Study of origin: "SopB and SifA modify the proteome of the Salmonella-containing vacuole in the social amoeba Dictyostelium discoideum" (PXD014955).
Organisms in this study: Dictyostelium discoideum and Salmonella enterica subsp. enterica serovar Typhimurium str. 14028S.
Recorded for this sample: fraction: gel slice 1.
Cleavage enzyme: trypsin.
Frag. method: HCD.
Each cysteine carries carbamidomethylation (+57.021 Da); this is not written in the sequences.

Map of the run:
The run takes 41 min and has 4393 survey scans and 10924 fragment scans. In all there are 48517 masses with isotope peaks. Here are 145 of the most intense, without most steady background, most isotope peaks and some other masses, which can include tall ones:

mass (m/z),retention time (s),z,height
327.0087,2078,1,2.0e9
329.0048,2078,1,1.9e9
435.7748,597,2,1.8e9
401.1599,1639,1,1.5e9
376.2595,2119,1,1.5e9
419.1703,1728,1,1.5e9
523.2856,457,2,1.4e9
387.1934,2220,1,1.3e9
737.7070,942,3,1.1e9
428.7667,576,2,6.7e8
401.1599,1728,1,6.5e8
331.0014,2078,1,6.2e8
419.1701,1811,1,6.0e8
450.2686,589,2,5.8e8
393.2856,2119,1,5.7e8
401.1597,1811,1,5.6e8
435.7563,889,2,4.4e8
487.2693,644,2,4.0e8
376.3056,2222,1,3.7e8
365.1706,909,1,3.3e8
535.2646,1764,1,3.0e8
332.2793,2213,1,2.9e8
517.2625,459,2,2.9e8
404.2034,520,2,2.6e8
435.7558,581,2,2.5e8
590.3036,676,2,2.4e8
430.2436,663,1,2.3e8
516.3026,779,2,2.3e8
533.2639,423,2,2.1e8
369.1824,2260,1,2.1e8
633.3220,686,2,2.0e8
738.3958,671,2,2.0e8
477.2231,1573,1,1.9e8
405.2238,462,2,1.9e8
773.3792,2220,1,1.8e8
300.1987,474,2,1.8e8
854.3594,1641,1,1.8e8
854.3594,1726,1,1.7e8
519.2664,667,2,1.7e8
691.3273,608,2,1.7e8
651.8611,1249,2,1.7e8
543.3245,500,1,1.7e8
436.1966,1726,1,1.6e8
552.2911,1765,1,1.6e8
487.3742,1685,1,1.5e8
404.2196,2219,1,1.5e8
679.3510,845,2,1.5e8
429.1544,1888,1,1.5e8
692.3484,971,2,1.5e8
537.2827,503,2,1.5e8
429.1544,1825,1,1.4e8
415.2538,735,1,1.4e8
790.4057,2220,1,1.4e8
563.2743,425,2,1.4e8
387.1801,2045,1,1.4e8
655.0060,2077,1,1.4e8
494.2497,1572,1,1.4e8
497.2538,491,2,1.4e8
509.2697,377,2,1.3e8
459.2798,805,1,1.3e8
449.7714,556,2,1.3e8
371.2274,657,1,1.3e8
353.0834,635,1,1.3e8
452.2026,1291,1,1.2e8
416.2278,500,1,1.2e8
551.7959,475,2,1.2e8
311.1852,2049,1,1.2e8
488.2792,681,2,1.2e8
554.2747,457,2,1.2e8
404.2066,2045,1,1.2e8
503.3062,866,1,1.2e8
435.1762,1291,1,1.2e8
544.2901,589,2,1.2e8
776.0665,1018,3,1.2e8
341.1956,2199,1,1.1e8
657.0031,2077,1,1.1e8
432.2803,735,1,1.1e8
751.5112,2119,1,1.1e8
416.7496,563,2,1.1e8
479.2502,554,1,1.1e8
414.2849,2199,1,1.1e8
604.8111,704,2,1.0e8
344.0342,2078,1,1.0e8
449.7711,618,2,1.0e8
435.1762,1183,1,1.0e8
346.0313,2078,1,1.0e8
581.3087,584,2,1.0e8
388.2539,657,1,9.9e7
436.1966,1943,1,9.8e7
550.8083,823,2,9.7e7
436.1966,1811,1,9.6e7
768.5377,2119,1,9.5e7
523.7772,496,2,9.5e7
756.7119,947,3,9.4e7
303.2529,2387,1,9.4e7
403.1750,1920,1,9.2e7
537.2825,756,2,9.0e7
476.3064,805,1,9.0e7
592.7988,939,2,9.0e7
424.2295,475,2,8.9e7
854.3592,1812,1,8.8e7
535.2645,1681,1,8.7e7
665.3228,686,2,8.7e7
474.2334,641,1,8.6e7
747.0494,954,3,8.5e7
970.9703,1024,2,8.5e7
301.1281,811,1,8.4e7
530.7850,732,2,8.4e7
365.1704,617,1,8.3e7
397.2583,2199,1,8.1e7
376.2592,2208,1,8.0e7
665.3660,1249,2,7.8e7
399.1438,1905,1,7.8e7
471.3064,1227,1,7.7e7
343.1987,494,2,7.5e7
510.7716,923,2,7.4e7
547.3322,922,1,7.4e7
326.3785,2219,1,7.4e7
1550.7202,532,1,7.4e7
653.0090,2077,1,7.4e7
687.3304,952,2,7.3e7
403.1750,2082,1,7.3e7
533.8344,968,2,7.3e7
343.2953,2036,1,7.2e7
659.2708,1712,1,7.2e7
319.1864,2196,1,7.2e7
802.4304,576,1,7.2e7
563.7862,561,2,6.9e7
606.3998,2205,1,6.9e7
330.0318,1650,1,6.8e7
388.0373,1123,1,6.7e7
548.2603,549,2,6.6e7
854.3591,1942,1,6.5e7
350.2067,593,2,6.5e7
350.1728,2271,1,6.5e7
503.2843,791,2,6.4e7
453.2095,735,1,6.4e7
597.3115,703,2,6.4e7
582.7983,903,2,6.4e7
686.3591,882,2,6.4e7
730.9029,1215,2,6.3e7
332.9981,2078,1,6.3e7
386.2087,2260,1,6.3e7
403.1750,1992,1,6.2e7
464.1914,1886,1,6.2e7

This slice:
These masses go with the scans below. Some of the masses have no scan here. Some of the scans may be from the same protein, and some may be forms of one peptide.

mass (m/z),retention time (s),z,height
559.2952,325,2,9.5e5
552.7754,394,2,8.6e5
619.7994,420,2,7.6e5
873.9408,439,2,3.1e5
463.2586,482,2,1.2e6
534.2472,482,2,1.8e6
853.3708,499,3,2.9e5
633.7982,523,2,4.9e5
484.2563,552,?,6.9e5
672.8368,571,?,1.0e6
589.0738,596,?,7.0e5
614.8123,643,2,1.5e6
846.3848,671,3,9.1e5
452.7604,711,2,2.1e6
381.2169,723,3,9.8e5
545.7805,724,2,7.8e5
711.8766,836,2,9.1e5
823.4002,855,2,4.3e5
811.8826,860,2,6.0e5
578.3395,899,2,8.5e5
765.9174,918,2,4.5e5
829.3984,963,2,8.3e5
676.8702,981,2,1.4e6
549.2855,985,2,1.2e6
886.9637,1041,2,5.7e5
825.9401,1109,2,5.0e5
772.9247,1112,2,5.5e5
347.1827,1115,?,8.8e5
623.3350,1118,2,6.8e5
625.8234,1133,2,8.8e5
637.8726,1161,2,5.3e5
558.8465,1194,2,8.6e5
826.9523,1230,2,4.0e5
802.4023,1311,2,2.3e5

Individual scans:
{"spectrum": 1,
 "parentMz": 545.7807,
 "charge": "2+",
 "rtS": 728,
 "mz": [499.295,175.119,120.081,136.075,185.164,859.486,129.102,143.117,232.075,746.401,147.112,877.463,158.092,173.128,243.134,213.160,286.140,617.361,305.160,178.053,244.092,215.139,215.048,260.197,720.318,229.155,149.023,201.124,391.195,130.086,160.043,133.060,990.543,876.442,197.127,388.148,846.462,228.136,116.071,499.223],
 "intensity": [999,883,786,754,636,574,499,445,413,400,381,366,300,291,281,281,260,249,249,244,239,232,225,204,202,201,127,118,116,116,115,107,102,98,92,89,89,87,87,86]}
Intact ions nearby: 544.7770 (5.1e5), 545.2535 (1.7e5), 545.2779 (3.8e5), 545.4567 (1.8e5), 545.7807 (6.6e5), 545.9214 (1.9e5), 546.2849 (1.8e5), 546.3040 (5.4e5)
Marked peaks:
m/z 175.119: y(1)
m/z 391.195: y(3)
m/z 617.361: y(5)
m/z 746.401: y(6)
m/z 859.486: y(7)
m/z 232.075: b(2)
m/z 158.092: y(1)-NH3
Best hit: ACLELISER (0.99)
From: Serine/threonine-protein kinase tor (tor, Q86C65)

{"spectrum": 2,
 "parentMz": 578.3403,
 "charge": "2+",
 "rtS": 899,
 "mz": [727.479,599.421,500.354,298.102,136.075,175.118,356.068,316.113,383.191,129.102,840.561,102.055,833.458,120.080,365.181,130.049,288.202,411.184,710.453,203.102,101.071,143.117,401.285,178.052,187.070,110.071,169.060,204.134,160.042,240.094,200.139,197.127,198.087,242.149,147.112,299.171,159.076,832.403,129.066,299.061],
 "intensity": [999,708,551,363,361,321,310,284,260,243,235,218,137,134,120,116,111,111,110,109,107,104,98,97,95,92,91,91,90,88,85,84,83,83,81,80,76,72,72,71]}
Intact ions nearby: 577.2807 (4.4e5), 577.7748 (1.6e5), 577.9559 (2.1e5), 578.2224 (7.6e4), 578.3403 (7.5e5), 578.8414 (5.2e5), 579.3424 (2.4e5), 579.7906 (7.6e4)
Marked peaks:
m/z 175.118: y(1)
m/z 288.202: y(2)
m/z 401.285: y(3)
m/z 500.354: y(4)
m/z 599.421: y(5)
m/z 727.479: y(6)
m/z 840.561: y(7)
m/z 187.070: b(2)
m/z 316.113: b(3)
m/z 710.453: y(6)-NH3
m/z 169.060: b(2)-H2O
m/z 298.102: b(3)-H2O
m/z 411.184: b(4)-H2O
m/z 102.055: a(1)
m/z 159.076: a(2)
m/z 242.149: internal IQ
m/z 101.071: immonium Q
Best hit: EGEIQVVILR (0.99)
From: DNA-dependent protein kinase catalytic subunit (dnapkcs, Q54UC0)

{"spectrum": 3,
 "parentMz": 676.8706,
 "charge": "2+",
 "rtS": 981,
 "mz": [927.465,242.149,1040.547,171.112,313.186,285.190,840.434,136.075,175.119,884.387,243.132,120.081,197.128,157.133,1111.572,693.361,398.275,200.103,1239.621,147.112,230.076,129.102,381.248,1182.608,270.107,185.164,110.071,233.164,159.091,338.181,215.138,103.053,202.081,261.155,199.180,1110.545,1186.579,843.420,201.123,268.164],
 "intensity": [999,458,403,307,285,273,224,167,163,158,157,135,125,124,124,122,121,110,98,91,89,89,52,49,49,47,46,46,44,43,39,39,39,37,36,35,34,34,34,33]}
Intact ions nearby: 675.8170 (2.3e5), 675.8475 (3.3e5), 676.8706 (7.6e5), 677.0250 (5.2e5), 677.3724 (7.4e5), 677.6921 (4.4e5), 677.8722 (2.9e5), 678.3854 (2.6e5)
Marked peaks:
m/z 175.119: y(1)
m/z 338.181: y(2)
m/z 693.361: y(5)
m/z 840.434: y(6)
m/z 927.465: y(7)
m/z 1040.547: y(8)
m/z 171.112: b(2)
m/z 242.149: b(3)
m/z 313.186: b(4)
m/z 285.190: a(4)
m/z 200.103: internal GAA
m/z 201.123: internal IS
m/z 120.081: immonium F
m/z 136.075: immonium Y
Best hit: LGAAISFNQLYR (0.99)
From: DNA-dependent protein kinase catalytic subunit (dnapkcs, Q54UC0)

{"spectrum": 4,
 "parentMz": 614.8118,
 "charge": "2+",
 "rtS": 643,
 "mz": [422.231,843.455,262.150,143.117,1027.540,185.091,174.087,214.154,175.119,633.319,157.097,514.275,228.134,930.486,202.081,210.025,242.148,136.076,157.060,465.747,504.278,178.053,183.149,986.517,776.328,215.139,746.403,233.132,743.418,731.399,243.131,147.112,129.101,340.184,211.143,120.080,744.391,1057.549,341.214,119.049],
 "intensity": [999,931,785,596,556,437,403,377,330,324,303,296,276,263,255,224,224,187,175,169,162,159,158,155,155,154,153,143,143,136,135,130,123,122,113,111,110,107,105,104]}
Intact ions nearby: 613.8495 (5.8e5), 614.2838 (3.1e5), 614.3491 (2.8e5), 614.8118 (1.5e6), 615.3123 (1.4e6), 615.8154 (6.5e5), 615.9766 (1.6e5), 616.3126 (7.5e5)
Marked peaks:
m/z 175.119: y(1)
m/z 504.278: y(4)
m/z 633.319: y(5)
m/z 746.403: y(6)
m/z 843.455: y(7)
m/z 422.231: y(7)++
m/z 930.486: y(8)
m/z 465.747: y(8)++
m/z 1027.540: y(9)
m/z 514.275: y(9)++
m/z 202.081: b(2)
m/z 174.087: a(2)
m/z 157.097: internal SP-CO
m/z 183.149: internal PI-CO
m/z 185.091: internal SP
m/z 211.143: internal PI
m/z 215.139: internal TL
m/z 243.131: internal IE
m/z 340.184: internal PIE
Best hit: NSPSPIETLDR (0.99)
From: DNA-dependent protein kinase catalytic subunit (dnapkcs, Q54UC0)

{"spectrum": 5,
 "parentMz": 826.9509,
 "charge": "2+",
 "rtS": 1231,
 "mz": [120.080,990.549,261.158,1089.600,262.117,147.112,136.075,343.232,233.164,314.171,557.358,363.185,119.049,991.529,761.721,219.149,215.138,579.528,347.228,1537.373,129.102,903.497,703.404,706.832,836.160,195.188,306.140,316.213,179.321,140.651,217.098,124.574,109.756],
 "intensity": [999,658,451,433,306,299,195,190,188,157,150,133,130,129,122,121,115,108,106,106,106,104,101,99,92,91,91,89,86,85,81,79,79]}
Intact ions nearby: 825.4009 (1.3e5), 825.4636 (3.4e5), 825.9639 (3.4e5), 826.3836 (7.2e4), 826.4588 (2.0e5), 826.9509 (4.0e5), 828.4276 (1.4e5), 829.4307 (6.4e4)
Marked peaks:
m/z 147.112: y(1)
m/z 363.185: y(3)
m/z 703.404: y(6)
m/z 903.497: y(8)
m/z 990.549: y(9)
m/z 1089.600: y(10)
m/z 262.117: b(2)
m/z 129.102: y(1)-H2O
m/z 215.138: internal TL
m/z 120.080: immonium F
Best hit: FNSTLVSSILNISEK with an M+1 precursor (0.99)
From: DNA-dependent protein kinase catalytic subunit (dnapkcs, Q54UC0)

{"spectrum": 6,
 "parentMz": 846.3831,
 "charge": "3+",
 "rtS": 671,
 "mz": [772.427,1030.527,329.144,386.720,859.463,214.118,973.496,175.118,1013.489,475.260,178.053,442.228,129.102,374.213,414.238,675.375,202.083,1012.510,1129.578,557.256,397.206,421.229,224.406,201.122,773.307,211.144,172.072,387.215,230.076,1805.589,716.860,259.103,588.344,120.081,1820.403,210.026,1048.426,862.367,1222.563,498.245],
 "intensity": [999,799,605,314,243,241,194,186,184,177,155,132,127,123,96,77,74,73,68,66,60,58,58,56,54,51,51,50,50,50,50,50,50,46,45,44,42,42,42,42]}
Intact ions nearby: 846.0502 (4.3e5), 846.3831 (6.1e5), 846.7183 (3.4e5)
Marked peaks:
m/z 175.118: y(1)
m/z 374.213: y(3)
m/z 475.260: y(4)
m/z 588.344: y(5)
m/z 675.375: y(6)
m/z 772.427: y(7)
m/z 386.720: y(7)++
m/z 859.463: y(8)
m/z 973.496: y(9)
m/z 1030.527: y(10)
m/z 214.118: b(2)
m/z 329.144: b(3)
m/z 442.228: b(4)
m/z 557.256: b(5)
m/z 421.229: y(8)-H2O++
m/z 1012.510: y(10)-H2O
m/z 1013.489: y(10)-NH3
m/z 172.072: internal GN
m/z 201.122: internal SL
m/z 202.083: internal SN
m/z 230.076: internal ND
m/z 259.103: internal NSG
Best hit: VNDIDDTDSNSGSSVGNSPSLTAQR with an M+1 precursor (0.90); else VNDIDDTDSN(deam)SGSSVGNSPSLTAQR (0.10)
From: Regulator of chromosome condensation domain-containing protein (DDB_G0269934, Q55CR5)

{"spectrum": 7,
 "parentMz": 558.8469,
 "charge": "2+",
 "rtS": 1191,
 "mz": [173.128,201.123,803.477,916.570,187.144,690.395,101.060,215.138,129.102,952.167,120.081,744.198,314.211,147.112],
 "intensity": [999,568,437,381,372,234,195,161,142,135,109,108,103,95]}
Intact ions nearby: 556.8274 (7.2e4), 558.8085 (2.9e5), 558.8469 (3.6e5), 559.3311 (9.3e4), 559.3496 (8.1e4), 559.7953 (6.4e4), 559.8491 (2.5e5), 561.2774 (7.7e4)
Marked peaks:
m/z 147.112: y(1)
m/z 690.395: y(6)
m/z 803.477: y(7)
m/z 916.570: y(8)
m/z 201.123: b(2)
m/z 314.211: b(3)
m/z 129.102: y(1)-H2O
m/z 173.128: a(2)
Best hit: SIILELLSTK (0.85)
From: DNA-dependent protein kinase catalytic subunit (dnapkcs, Q54UC0)

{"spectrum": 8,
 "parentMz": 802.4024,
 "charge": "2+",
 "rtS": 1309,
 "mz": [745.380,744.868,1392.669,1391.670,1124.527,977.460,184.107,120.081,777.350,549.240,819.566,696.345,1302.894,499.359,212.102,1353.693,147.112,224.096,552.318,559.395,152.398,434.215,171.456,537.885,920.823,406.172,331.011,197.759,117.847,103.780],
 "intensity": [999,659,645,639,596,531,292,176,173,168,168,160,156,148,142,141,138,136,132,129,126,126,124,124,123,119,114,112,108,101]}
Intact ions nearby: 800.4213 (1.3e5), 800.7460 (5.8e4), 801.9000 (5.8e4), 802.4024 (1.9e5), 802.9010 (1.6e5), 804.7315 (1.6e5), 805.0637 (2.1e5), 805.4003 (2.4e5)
Marked peaks:
m/z 434.215: y(3)
m/z 549.240: y(4)
m/z 777.350: y(6)
m/z 977.460: y(8)
m/z 1124.527: y(9)
m/z 1391.670: y(12)
m/z 696.345: y(12)++
m/z 744.868: y(13)++
m/z 212.102: b(2)
m/z 184.107: a(2)
m/z 120.081: immonium F
m/z 1392.669: y(12) isotope
Best hit: NPPGIFSILDDVCR with an M+1 precursor (0.99)
From: Myosin IC heavy chain (myoC, P42522)

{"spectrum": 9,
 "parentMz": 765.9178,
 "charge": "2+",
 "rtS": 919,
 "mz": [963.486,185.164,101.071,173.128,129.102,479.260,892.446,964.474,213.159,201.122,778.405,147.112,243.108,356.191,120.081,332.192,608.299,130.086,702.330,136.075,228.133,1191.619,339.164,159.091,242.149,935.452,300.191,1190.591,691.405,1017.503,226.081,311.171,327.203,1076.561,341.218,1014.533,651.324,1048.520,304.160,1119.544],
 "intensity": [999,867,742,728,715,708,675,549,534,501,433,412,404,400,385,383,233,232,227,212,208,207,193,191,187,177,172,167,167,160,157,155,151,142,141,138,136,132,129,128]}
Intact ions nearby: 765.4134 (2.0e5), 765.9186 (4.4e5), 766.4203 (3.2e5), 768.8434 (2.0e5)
Marked peaks:
m/z 147.112: y(1)
m/z 332.192: y(3)
m/z 479.260: y(4)
m/z 608.299: y(5)
m/z 778.405: y(7)
m/z 892.446: y(8)
m/z 963.486: y(9)
m/z 1076.561: y(10)
m/z 213.159: b(2)
m/z 341.218: b(3)
m/z 129.102: y(1)-H2O
m/z 130.086: y(1)-NH3
m/z 651.324: y(12)-NH3++
m/z 185.164: a(2)
m/z 228.133: internal NL
m/z 242.149: internal LQ
m/z 243.108: internal QN
m/z 356.191: internal LQN
m/z 101.071: immonium Q
m/z 120.081: immonium F
Best hit: VLQNLANGIEFGQK (0.99)
From: Regulator of chromosome condensation domain-containing protein (DDB_G0269934, Q55CR5)

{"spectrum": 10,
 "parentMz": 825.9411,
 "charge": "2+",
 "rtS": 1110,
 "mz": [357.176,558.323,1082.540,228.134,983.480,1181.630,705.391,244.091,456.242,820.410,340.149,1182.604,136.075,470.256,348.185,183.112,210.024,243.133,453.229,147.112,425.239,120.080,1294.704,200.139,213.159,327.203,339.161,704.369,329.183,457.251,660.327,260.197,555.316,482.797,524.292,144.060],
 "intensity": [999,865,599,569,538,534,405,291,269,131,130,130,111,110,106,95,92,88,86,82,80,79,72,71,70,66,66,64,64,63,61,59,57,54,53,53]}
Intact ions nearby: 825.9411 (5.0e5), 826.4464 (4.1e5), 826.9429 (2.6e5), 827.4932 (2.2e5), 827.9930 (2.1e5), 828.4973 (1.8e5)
Marked peaks:
m/z 147.112: y(1)
m/z 348.185: y(3)
m/z 558.323: y(5)
m/z 705.391: y(6)
m/z 820.410: y(7)
m/z 983.480: y(8)
m/z 1082.540: y(9)
m/z 1181.630: y(10)
m/z 1294.704: y(11)
m/z 228.134: b(2)
m/z 357.176: b(3)
m/z 470.256: b(4)
m/z 339.161: b(3)-H2O
m/z 340.149: b(3)-NH3
m/z 453.229: b(4)-NH3
m/z 200.139: a(2)
m/z 329.183: a(3)
m/z 213.159: internal IV
m/z 243.133: internal EI
m/z 244.091: internal NE
m/z 456.242: internal NEIV
m/z 120.080: immonium F
m/z 136.075: immonium Y
Best hit: LNEIVVYDFPLNSK (0.99)
From: DNA-dependent protein kinase catalytic subunit (dnapkcs, Q54UC0)

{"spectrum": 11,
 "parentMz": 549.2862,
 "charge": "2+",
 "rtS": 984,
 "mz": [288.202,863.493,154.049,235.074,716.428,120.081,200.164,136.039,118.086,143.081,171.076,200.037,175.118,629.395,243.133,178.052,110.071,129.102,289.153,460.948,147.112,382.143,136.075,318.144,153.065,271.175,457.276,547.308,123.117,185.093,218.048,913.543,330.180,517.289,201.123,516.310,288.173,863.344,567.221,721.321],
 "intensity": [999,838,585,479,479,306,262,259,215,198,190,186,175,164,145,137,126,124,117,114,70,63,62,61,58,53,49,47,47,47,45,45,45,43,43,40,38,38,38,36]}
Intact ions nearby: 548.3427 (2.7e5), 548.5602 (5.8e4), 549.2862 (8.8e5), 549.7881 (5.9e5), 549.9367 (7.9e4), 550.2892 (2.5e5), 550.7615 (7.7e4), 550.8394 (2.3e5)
Marked peaks:
m/z 175.118: y(1)
m/z 288.202: y(2)
m/z 516.310: y(4)
m/z 629.395: y(5)
m/z 716.428: y(6)
m/z 863.493: y(7)
m/z 235.074: b(2)
m/z 382.143: b(3)
m/z 271.175: y(2)-NH3
m/z 171.076: b(2)-CH4SO
m/z 318.144: b(3)-CH4SO
m/z 517.289: precursor-CH4SO++
m/z 201.123: internal SL
m/z 120.081: immonium F
Best hit: SM(ox)FSLIDIR (0.99)
From: DNA-dependent protein kinase catalytic subunit (dnapkcs, Q54UC0)

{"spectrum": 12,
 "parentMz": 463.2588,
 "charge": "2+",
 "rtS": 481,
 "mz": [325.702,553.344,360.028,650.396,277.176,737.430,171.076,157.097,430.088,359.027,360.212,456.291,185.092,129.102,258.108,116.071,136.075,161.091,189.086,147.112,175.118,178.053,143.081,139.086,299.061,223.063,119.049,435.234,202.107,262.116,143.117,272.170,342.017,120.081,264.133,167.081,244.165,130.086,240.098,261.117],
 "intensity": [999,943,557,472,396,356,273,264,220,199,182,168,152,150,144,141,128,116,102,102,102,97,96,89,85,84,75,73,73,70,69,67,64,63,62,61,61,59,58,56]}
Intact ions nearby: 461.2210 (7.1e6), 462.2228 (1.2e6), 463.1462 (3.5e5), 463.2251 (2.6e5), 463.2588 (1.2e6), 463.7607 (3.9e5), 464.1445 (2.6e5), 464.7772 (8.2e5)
Marked peaks:
m/z 175.118: y(1)
m/z 272.170: y(2)
m/z 456.291: y(4)
m/z 553.344: y(5)
m/z 277.176: y(5)++
m/z 650.396: y(6)
m/z 325.702: y(6)++
m/z 737.430: y(7)
m/z 189.086: b(2)
m/z 360.212: y(7)-H2O++
m/z 171.076: b(2)-H2O
m/z 258.108: b(3)-H2O
m/z 161.091: a(2)
m/z 157.097: internal SP-CO
m/z 167.081: internal SP-H2O
m/z 185.092: internal SP
Best hit: STSPPALPR (0.99)
From: Regulator of chromosome condensation domain-containing protein (DDB_G0269934, Q55CR5)

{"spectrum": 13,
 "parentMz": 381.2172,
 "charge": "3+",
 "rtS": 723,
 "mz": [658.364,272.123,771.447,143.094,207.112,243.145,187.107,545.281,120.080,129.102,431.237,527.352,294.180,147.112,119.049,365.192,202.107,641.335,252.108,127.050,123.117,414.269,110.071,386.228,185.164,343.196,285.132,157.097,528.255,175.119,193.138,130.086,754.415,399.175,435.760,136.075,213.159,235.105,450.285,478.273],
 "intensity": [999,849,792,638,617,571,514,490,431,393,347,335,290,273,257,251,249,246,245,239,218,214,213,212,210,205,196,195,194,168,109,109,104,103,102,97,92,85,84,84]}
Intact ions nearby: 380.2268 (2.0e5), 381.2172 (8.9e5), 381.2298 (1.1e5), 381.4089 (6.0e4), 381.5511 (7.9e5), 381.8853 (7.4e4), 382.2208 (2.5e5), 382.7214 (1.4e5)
Marked peaks:
m/z 147.112: y(1)
m/z 294.180: y(2)
m/z 431.237: y(3)
m/z 545.281: y(4)
m/z 658.364: y(5)
m/z 771.447: y(6)
m/z 386.228: y(6)++
m/z 435.760: y(7)++
m/z 157.097: b(2)
m/z 272.123: b(3)
m/z 130.086: y(1)-NH3
m/z 528.255: y(4)-NH3
m/z 641.335: y(5)-NH3
m/z 754.415: y(6)-NH3
m/z 129.102: a(2)
m/z 185.164: internal VL-CO
m/z 213.159: internal VL
m/z 252.108: internal NH
m/z 285.132: internal HF
m/z 365.192: internal LNH
m/z 399.175: internal NHF
m/z 478.273: internal LLNH
m/z 110.071: immonium H
m/z 120.080: immonium F
Best hit: VGDVLLNHFK (0.99)
From: Regulator of chromosome condensation domain-containing protein (DDB_G0269934, Q55CR5)

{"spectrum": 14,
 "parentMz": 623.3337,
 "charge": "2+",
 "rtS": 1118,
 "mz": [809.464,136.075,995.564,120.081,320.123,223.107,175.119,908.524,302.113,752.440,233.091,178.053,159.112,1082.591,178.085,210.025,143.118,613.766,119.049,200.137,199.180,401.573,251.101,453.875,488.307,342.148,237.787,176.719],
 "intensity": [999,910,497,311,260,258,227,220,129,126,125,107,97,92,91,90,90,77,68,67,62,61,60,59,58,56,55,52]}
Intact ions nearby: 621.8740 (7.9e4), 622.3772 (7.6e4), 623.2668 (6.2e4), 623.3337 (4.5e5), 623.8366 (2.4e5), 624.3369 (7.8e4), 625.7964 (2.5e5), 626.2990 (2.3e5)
Marked peaks:
m/z 175.119: y(1)
m/z 752.440: y(6)
m/z 809.464: y(7)
m/z 908.524: y(8)
m/z 995.564: y(9)
m/z 1082.591: y(10)
m/z 251.101: b(2)
m/z 233.091: b(2)-H2O
m/z 320.123: b(3)-H2O
m/z 223.107: a(2)
m/z 120.081: immonium F
m/z 136.075: immonium Y
Best hit: YSSVGGFIFLR (0.99)
From: Regulator of chromosome condensation domain-containing protein (DDB_G0269934, Q55CR5)

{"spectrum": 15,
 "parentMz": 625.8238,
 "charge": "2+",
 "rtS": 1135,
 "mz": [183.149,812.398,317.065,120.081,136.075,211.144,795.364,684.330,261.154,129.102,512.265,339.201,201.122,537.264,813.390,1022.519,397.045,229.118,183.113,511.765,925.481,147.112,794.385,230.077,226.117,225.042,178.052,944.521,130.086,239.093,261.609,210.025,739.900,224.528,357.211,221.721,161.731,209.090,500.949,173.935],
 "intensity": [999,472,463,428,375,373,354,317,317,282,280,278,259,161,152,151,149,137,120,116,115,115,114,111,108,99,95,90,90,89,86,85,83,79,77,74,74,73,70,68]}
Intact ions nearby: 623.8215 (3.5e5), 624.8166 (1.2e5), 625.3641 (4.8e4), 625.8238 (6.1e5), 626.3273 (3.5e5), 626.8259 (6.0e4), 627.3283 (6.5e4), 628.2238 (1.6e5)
Marked peaks:
m/z 147.112: y(1)
m/z 261.154: y(2)
m/z 537.264: y(4)
m/z 684.330: y(5)
m/z 812.398: y(6)
m/z 925.481: y(7)
m/z 1022.519: y(8)
m/z 511.765: y(8)++
m/z 229.118: b(2)
m/z 129.102: y(1)-H2O
m/z 130.086: y(1)-NH3
m/z 794.385: y(6)-H2O
m/z 795.364: y(6)-NH3
m/z 201.122: a(2)
m/z 339.201: internal PIQ
m/z 120.081: immonium F
Best hit: IDPIQFFENK (0.99)
From: DNA-dependent protein kinase catalytic subunit (dnapkcs, Q54UC0)

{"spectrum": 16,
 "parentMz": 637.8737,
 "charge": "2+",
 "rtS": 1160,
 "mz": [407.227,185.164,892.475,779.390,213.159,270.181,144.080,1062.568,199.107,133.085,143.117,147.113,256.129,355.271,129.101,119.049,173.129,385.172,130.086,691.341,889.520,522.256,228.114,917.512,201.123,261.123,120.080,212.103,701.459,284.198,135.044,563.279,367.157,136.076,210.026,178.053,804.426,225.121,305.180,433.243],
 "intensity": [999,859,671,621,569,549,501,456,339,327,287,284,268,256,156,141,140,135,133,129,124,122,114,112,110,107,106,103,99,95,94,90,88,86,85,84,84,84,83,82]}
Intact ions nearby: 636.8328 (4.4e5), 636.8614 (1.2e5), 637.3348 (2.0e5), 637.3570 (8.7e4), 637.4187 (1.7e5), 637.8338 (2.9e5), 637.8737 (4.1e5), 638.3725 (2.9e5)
Marked peaks:
m/z 147.113: y(1)
m/z 407.227: y(3)
m/z 522.256: y(4)
m/z 779.390: y(7)
m/z 892.475: y(8)
m/z 213.159: b(2)
m/z 270.181: b(3)
m/z 129.101: y(1)-H2O
m/z 130.086: y(1)-NH3
m/z 185.164: a(2)
m/z 173.129: internal SL-CO
m/z 201.123: internal SL
m/z 261.123: internal PY
m/z 284.198: internal LGI
m/z 136.076: immonium Y
Best hit: VLGILGSLDPYK (0.99)
From: Serine/threonine-protein kinase tor (tor, Q86C65)

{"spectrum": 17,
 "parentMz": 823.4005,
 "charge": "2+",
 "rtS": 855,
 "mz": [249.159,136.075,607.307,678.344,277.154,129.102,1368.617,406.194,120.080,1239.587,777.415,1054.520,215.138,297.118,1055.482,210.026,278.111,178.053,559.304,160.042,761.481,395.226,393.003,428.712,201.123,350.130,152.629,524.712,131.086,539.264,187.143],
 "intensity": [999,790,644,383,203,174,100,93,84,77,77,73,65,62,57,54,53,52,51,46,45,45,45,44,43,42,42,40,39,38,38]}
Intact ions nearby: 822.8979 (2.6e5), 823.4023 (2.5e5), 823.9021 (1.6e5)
Marked peaks:
m/z 395.226: y(3)
m/z 607.307: y(5)
m/z 678.344: y(6)
m/z 777.415: y(7)
m/z 1054.520: y(9)
m/z 1239.587: y(11)
m/z 1368.617: y(12)
m/z 277.154: b(2)
m/z 406.194: b(3)
m/z 129.102: y(1)-H2O
m/z 249.159: a(2)
m/z 278.111: internal NY
m/z 120.080: immonium F
m/z 136.075: immonium Y
Best hit: YIEANYNVAPDTFK with an M+1 precursor (0.99)
From: Histone H1 (H1, P54671)

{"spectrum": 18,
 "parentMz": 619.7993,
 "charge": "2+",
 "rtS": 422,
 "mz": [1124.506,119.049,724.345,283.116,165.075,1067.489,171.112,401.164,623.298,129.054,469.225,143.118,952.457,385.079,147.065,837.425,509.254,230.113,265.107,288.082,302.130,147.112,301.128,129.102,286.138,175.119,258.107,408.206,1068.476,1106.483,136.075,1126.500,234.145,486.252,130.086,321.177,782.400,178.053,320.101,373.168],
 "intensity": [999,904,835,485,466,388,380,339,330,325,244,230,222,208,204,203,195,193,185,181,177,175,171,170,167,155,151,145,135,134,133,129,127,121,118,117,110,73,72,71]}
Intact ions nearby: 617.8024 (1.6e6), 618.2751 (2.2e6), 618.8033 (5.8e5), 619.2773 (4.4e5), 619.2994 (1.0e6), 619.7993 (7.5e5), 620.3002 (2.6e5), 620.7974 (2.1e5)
Marked peaks:
m/z 147.112: y(1)
m/z 234.145: y(2)
m/z 321.177: y(3)
m/z 408.206: y(4)
m/z 509.254: y(5)
m/z 623.298: y(6)
m/z 724.345: y(7)
m/z 837.425: y(8)
m/z 952.457: y(9)
m/z 1067.489: y(10)
m/z 1124.506: y(11)
m/z 171.112: b(2)
m/z 286.138: b(3)
m/z 401.164: b(4)
m/z 129.102: y(1)-H2O
m/z 130.086: y(1)-NH3
m/z 1106.483: y(11)-H2O
m/z 143.118: a(2)
m/z 373.168: a(4)
m/z 288.082: internal GDD
Best hit: IGDDLTNTSSSK with an M+1 precursor (0.99)
From: DNA-dependent protein kinase catalytic subunit (dnapkcs, Q54UC0)

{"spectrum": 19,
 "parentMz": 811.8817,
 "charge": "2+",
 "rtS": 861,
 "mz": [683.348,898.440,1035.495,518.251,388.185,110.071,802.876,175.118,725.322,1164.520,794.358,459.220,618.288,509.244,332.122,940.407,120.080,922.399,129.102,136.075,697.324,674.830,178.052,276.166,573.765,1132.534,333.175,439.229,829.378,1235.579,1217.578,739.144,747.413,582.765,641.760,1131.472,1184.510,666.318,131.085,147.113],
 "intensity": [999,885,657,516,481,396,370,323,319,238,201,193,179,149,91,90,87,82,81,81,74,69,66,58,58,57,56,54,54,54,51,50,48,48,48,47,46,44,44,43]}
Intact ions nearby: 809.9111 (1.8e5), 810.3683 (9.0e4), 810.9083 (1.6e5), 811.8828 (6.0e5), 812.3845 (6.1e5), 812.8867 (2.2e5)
Marked peaks:
m/z 175.118: y(1)
m/z 276.166: y(2)
m/z 439.229: y(3)
m/z 683.348: y(5)
m/z 898.440: y(7)
m/z 1035.495: y(8)
m/z 518.251: y(8)++
m/z 1164.520: y(9)
m/z 582.765: y(9)++
m/z 1235.579: y(10)
m/z 618.288: y(10)++
m/z 674.830: y(11)++
m/z 388.185: b(3)
m/z 459.220: b(4)
m/z 725.322: b(6)
m/z 940.407: b(8)
m/z 666.318: y(5)-NH3
m/z 509.244: y(8)-H2O++
m/z 573.765: y(9)-H2O++
m/z 1217.578: y(10)-H2O
m/z 922.399: b(8)-H2O
m/z 697.324: a(6)
m/z 802.876: precursor-H2O++
m/z 110.071: immonium H
m/z 120.080: immonium F
m/z 136.075: immonium Y
Best hit: (pyro)-QYLAEHSQPFYTR (0.99)
From: DNA-dependent protein kinase catalytic subunit (dnapkcs, Q54UC0)

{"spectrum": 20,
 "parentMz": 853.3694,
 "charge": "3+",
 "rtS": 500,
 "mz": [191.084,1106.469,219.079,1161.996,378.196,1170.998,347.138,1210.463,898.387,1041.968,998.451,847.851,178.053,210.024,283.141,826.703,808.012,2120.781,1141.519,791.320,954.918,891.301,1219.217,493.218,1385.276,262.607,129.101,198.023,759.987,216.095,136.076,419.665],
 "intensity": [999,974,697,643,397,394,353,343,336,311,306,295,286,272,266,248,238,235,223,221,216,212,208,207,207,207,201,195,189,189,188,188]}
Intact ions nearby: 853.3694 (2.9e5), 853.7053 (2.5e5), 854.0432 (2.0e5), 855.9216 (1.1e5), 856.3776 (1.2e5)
Marked peaks:
m/z 378.196: y(4)
m/z 493.218: y(5)
m/z 1210.463: y(11)
m/z 791.320: y(14)++
m/z 847.851: y(15)++
m/z 898.387: y(16)++
m/z 954.918: y(17)++
m/z 998.451: y(18)++
m/z 1041.968: y(19)++
m/z 1106.469: y(20)++
m/z 219.079: b(2)
m/z 347.138: b(3)
m/z 129.101: y(1)-H2O
m/z 1161.996: y(21)-NH3++
m/z 191.084: a(2)
m/z 216.095: internal TN
Best hit: M(ox)AQESSLTINEKDEEETNDSSGK (0.90)
From: Regulator of chromosome condensation domain-containing protein (DDB_G0269934, Q55CR5)

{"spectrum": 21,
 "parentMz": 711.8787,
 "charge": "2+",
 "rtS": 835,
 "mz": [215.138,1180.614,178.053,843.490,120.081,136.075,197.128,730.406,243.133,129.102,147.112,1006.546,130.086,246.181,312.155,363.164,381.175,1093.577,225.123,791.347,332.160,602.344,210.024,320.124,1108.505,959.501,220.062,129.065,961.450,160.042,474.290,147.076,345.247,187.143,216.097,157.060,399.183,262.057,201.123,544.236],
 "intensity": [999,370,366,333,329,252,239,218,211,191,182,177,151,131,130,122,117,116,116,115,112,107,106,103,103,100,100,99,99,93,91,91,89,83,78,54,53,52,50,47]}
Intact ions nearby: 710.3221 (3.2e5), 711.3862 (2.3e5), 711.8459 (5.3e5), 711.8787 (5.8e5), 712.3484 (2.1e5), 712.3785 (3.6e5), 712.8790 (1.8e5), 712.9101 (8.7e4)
Marked peaks:
m/z 147.112: y(1)
m/z 246.181: y(2)
m/z 345.247: y(3)
m/z 474.290: y(4)
m/z 602.344: y(5)
m/z 730.406: y(6)
m/z 843.490: y(7)
m/z 1006.546: y(8)
m/z 1093.577: y(9)
m/z 1180.614: y(10)
m/z 243.133: b(2)
m/z 129.102: y(1)-H2O
m/z 130.086: y(1)-NH3
m/z 225.123: b(2)-H2O
m/z 312.155: b(3)-H2O
m/z 399.183: b(4)-H2O
m/z 215.138: a(2)
m/z 201.123: internal IS
m/z 136.075: immonium Y
Best hit: EISSYLQQEVVK (0.99)
From: Regulator of chromosome condensation domain-containing protein (DDB_G0269934, Q55CR5)

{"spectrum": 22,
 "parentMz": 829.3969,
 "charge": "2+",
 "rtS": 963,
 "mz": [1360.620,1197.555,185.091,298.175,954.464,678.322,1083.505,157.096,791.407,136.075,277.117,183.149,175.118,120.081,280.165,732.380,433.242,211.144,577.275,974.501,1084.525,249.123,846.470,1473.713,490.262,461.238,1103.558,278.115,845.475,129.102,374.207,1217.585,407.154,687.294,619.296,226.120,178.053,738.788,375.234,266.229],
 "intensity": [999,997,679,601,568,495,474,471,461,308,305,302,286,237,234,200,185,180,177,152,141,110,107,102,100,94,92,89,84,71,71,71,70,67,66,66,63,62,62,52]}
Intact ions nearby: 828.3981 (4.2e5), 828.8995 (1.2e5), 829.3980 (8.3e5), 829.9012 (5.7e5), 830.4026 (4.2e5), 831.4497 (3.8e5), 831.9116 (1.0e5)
Marked peaks:
m/z 175.118: y(1)
m/z 577.275: y(4)
m/z 678.322: y(5)
m/z 791.407: y(6)
m/z 954.464: y(7)
m/z 1083.505: y(8)
m/z 1197.555: y(9)
m/z 1360.620: y(10)
m/z 1473.713: y(11)
m/z 185.091: b(2)
m/z 298.175: b(3)
m/z 461.238: b(4)
m/z 280.165: b(3)-H2O
m/z 687.294: b(6)-NH3
m/z 157.096: a(2)
m/z 433.242: a(4)
m/z 183.149: internal PI-CO
m/z 211.144: internal PI
m/z 278.115: internal YN
m/z 374.207: internal PIY
m/z 407.154: internal YNE
m/z 136.075: immonium Y
Best hit: SPIYNEYITCIER (0.99)
From: DNA-dependent protein kinase catalytic subunit (dnapkcs, Q54UC0)

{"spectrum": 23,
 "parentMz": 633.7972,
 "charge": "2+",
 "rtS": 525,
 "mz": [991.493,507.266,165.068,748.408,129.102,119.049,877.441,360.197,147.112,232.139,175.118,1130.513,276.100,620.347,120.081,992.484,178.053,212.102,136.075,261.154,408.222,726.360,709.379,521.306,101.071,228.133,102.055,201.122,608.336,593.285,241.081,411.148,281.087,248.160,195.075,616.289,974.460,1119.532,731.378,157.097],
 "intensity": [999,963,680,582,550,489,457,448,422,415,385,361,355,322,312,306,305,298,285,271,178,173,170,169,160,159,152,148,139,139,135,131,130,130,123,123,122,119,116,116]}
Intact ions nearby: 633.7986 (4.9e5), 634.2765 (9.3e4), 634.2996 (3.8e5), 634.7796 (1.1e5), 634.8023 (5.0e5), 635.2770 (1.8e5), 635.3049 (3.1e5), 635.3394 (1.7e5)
Marked peaks:
m/z 175.118: y(1)
m/z 232.139: y(2)
m/z 360.197: y(3)
m/z 507.266: y(4)
m/z 620.347: y(5)
m/z 748.408: y(6)
m/z 877.441: y(7)
m/z 991.493: y(8)
m/z 276.100: b(2)
m/z 731.378: y(6)-NH3
m/z 974.460: y(8)-NH3
m/z 212.102: b(2)-CH4SO
m/z 101.071: immonium Q
m/z 102.055: immonium E
m/z 120.081: immonium F
Best hit: M(ox)QNEQLFQGR (0.99)
From: Myosin IC heavy chain (myoC, P42522)

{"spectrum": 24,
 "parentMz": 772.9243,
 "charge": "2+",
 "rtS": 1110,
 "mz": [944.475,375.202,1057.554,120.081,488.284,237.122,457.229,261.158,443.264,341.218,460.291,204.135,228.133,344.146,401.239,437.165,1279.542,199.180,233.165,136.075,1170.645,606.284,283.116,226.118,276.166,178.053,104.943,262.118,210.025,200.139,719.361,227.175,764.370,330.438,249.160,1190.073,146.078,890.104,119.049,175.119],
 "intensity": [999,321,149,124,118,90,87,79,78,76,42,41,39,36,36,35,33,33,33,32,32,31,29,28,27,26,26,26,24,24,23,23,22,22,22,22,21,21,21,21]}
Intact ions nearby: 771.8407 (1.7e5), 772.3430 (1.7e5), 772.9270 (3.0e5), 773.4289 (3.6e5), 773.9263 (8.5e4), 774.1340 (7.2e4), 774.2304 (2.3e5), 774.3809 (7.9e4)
Marked peaks:
m/z 175.119: y(1)
m/z 276.166: y(2)
m/z 606.284: y(5)
m/z 719.361: y(6)
m/z 944.475: y(8)
m/z 1057.554: y(9)
m/z 1170.645: y(10)
m/z 261.158: b(2)
m/z 375.202: b(3)
m/z 488.284: b(4)
m/z 233.165: a(2)
m/z 460.291: a(4)
m/z 199.180: internal LL-CO
m/z 200.139: internal NL-CO
m/z 226.118: internal PQ
m/z 227.175: internal LL
m/z 228.133: internal NL
m/z 262.118: internal FN
m/z 341.218: internal NLL
m/z 120.081: immonium F
Best hit: IFNLLPQISNETR (0.99)
From: DNA-dependent protein kinase catalytic subunit (dnapkcs, Q54UC0)

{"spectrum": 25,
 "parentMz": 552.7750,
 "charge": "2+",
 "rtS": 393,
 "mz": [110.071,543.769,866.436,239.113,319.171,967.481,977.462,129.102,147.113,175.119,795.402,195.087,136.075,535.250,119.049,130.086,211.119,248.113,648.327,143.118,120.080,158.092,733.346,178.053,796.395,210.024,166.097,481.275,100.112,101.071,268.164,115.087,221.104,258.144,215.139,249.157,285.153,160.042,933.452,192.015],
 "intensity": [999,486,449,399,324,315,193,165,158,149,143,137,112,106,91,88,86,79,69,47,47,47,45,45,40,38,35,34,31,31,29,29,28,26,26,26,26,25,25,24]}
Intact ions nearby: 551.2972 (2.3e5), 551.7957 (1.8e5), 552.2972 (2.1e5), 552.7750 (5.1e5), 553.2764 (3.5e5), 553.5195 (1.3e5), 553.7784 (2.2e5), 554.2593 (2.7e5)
Marked peaks:
m/z 175.119: y(1)
m/z 319.171: y(3)
m/z 535.250: y(5)
m/z 648.327: y(6)
m/z 795.402: y(7)
m/z 866.436: y(8)
m/z 967.481: y(9)
m/z 239.113: b(2)
m/z 158.092: y(1)-NH3
m/z 221.104: b(2)-H2O
m/z 211.119: a(2)
m/z 543.769: precursor-H2O++
m/z 215.139: internal LT
m/z 110.071: immonium H
m/z 120.080: immonium F
Best hit: HTAFLTDSGR (0.99)
From: Regulator of chromosome condensation domain-containing protein (DDB_G0269934, Q55CR5)

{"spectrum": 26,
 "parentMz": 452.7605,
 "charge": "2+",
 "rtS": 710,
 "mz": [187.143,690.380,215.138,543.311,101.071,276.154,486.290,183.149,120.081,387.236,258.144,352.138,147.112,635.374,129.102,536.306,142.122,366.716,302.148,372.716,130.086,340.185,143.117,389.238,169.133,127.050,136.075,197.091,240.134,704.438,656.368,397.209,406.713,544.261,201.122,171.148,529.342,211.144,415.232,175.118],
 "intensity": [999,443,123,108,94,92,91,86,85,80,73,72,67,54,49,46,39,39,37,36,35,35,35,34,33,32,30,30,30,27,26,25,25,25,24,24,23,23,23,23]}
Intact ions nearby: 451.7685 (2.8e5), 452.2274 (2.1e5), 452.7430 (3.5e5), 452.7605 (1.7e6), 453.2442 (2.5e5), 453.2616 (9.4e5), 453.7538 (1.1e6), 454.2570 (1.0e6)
Marked peaks:
m/z 147.112: y(1)
m/z 276.154: y(2)
m/z 389.238: y(3)
m/z 486.290: y(4)
m/z 543.311: y(5)
m/z 690.380: y(6)
m/z 215.138: b(2)
m/z 129.102: y(1)-H2O
m/z 130.086: y(1)-NH3
m/z 258.144: y(2)-H2O
m/z 187.143: a(2)
m/z 183.149: internal PI-CO
m/z 211.144: internal PI
m/z 302.148: internal FGP
m/z 340.185: internal PIE
m/z 397.209: internal GPIE
m/z 415.232: internal IFGP
m/z 120.081: immonium F
Best hit: TIFGPIEK (0.99)
From: Regulator of chromosome condensation domain-containing protein (DDB_G0269934, Q55CR5)

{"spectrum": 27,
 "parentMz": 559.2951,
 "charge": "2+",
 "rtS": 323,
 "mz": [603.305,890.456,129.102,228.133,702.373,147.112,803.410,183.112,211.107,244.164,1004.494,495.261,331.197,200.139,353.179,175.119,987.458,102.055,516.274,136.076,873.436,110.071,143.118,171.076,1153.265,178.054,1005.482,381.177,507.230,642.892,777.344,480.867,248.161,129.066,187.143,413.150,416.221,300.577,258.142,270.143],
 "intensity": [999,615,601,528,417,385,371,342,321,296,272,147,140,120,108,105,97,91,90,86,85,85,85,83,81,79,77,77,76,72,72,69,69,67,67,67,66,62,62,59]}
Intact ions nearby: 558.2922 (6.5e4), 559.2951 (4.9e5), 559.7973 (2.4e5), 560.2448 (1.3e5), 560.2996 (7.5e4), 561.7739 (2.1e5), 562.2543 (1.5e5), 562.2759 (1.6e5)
Marked peaks:
m/z 147.112: y(1)
m/z 244.164: y(2)
m/z 331.197: y(3)
m/z 516.274: y(5)
m/z 603.305: y(6)
m/z 702.373: y(7)
m/z 890.456: y(9)
m/z 1004.494: y(10)
m/z 228.133: b(2)
m/z 129.102: y(1)-H2O
m/z 987.458: y(10)-NH3
m/z 211.107: b(2)-NH3
m/z 200.139: a(2)
m/z 258.142: internal VSA
Best hit: LNSTVSANSPK (0.99)
From: Vacuole membrane protein 1 homolog (vmp1, Q54NL4)

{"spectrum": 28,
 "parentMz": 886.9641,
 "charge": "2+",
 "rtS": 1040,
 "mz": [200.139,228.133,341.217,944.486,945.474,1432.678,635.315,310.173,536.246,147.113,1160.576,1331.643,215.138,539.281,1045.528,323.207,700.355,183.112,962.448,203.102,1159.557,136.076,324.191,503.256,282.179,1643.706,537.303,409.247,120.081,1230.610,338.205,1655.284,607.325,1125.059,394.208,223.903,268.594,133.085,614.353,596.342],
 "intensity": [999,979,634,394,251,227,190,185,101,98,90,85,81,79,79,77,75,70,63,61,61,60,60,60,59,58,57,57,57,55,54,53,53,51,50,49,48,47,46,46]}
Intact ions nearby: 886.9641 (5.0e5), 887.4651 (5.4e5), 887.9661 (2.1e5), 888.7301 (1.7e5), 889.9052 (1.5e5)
Marked peaks:
m/z 147.113: y(1)
m/z 310.173: y(2)
m/z 409.247: y(3)
m/z 537.303: y(4)
m/z 700.355: y(5)
m/z 944.486: y(7)
m/z 1045.528: y(8)
m/z 1159.557: y(9)
m/z 1230.610: y(10)
m/z 1331.643: y(11)
m/z 228.133: b(2)
m/z 341.217: b(3)
m/z 614.353: b(6)
m/z 323.207: b(3)-H2O
m/z 324.191: b(3)-NH3
m/z 596.342: b(6)-H2O
m/z 200.139: a(2)
m/z 203.102: internal TT
m/z 215.138: internal IT
m/z 536.246: internal PFYQ
m/z 635.315: internal PFYQV
m/z 120.081: immonium F
m/z 136.076: immonium Y
Best hit: NLITTANTPFYQVYK (0.99)
From: DNA-dependent protein kinase catalytic subunit (dnapkcs, Q54UC0)

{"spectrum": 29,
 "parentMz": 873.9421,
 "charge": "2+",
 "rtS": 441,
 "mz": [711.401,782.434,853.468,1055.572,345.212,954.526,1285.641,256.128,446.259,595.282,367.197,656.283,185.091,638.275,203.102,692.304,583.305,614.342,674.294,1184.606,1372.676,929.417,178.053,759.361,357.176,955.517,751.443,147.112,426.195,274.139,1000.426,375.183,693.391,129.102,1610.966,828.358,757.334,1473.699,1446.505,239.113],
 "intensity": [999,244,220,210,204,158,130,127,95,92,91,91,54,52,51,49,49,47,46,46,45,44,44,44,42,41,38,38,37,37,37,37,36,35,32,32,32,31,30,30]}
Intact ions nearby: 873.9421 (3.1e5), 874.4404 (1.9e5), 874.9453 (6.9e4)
Marked peaks:
m/z 147.112: y(1)
m/z 345.212: y(3)
m/z 446.259: y(4)
m/z 614.342: y(6)
m/z 711.401: y(7)
m/z 782.434: y(8)
m/z 853.468: y(9)
m/z 954.526: y(10)
m/z 1055.572: y(11)
m/z 1184.606: y(12)
m/z 1285.641: y(13)
m/z 1372.676: y(14)
m/z 203.102: b(2)
m/z 274.139: b(3)
m/z 375.183: b(4)
m/z 692.304: b(7)
m/z 129.102: y(1)-H2O
m/z 693.391: y(7)-H2O
m/z 185.091: b(2)-H2O
m/z 256.128: b(3)-H2O
m/z 357.176: b(4)-H2O
m/z 674.294: b(7)-H2O
m/z 367.197: internal PPAT
Best hit: TTATSTETTAAPPATPTK (0.99)
From: Histone H1 (H1, P54671)

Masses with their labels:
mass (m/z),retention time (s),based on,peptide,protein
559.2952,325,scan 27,LNSTVSANSPK,vmp1
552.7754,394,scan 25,HTAFLTDSGR,Regulator of chromosome condensation domain-containing protein (Q55CR5)
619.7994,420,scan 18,IGDDLTNTSSSK with an M+1 precursor,dnapkcs
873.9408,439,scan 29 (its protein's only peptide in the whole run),TTATSTETTAAPPATPTK,H1 (rests on one peptide)
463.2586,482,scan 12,STSPPALPR,Regulator of chromosome condensation domain-containing protein (Q55CR5)
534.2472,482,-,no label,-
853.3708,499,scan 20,M(ox)AQESSLTINEKDEEETNDSSGK,Regulator of chromosome condensation domain-containing protein (Q55CR5)
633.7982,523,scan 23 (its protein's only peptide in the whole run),M(ox)QNEQLFQGR,myoC (rests on one peptide)
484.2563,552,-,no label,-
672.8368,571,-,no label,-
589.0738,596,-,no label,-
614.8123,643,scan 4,NSPSPIETLDR,dnapkcs
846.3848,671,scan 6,VNDIDDTDSNSGSSVGNSPSLTAQR with an M+1 precursor,Regulator of chromosome condensation domain-containing protein (Q55CR5)
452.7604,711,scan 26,TIFGPIEK,Regulator of chromosome condensation domain-containing protein (Q55CR5)
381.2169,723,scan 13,VGDVLLNHFK,Regulator of chromosome condensation domain-containing protein (Q55CR5)
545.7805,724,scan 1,ACLELISER,tor
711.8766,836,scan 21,EISSYLQQEVVK,Regulator of chromosome condensation domain-containing protein (Q55CR5)
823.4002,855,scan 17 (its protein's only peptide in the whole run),YIEANYNVAPDTFK with an M+1 precursor,H1 (rests on one peptide)
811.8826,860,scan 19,(pyro)-QYLAEHSQPFYTR,dnapkcs
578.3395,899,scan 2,EGEIQVVILR,dnapkcs
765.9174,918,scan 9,VLQNLANGIEFGQK,Regulator of chromosome condensation domain-containing protein (Q55CR5)
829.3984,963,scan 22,SPIYNEYITCIER,dnapkcs
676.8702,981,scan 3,LGAAISFNQLYR,dnapkcs
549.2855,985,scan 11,SM(ox)FSLIDIR,dnapkcs
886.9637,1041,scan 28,NLITTANTPFYQVYK,dnapkcs
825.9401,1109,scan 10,LNEIVVYDFPLNSK,dnapkcs
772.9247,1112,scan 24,IFNLLPQISNETR,dnapkcs
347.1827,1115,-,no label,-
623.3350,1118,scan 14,YSSVGGFIFLR,Regulator of chromosome condensation domain-containing protein (Q55CR5)
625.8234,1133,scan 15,IDPIQFFENK,dnapkcs
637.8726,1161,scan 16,VLGILGSLDPYK,tor
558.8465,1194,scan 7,SIILELLSTK,dnapkcs
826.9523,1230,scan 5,FNSTLVSSILNISEK with an M+1 precursor,dnapkcs
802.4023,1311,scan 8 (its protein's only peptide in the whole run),NPPGIFSILDDVCR with an M+1 precursor,myoC (rests on one peptide)

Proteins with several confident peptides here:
- Scans 1 and 16: 2 peptides of Serine/threonine-protein kinase tor (tor, Q86C65). These scans cover residues 209-217 and 773-784 of its 2380 residues.
- Scans 2, 3, 4, 5, 7, 10, 11, 15, 18, 19, 22, 24 and 28: 13 peptides of DNA-dependent protein kinase catalytic subunit (dnapkcs, Q54UC0). These scans cover residues 301-313, 521-535, 1161-1172, 1198-1209, 1581-1589, 1826-1835, 1884-1897, 1903-1915, 2420-2429, 2558-2570, 2604-2613, 3007-3021 and 3426-3436 of its 4299 residues.
- Scans 6, 9, 12, 13, 14, 20, 21, 25 and 26: 9 peptides of Regulator of chromosome condensation domain-containing protein (DDB_G0269934, Q55CR5). These scans cover residues 160-168, 441-463, 586-610, 1017-1026, 1136-1143, 1168-1177, 1876-1887, 1894-1904 and 1937-1950 of its 2044 residues.
- Scans 8 and 23: 2 peptides of Myosin IC heavy chain (myoC, P42522). These scans cover residues 458-471 and 762-771 of its 1182 residues.
- Scans 17 and 29: 2 peptides of Histone H1 (H1, P54671). These scans cover residues 52-65 and 113-130 of its 180 residues.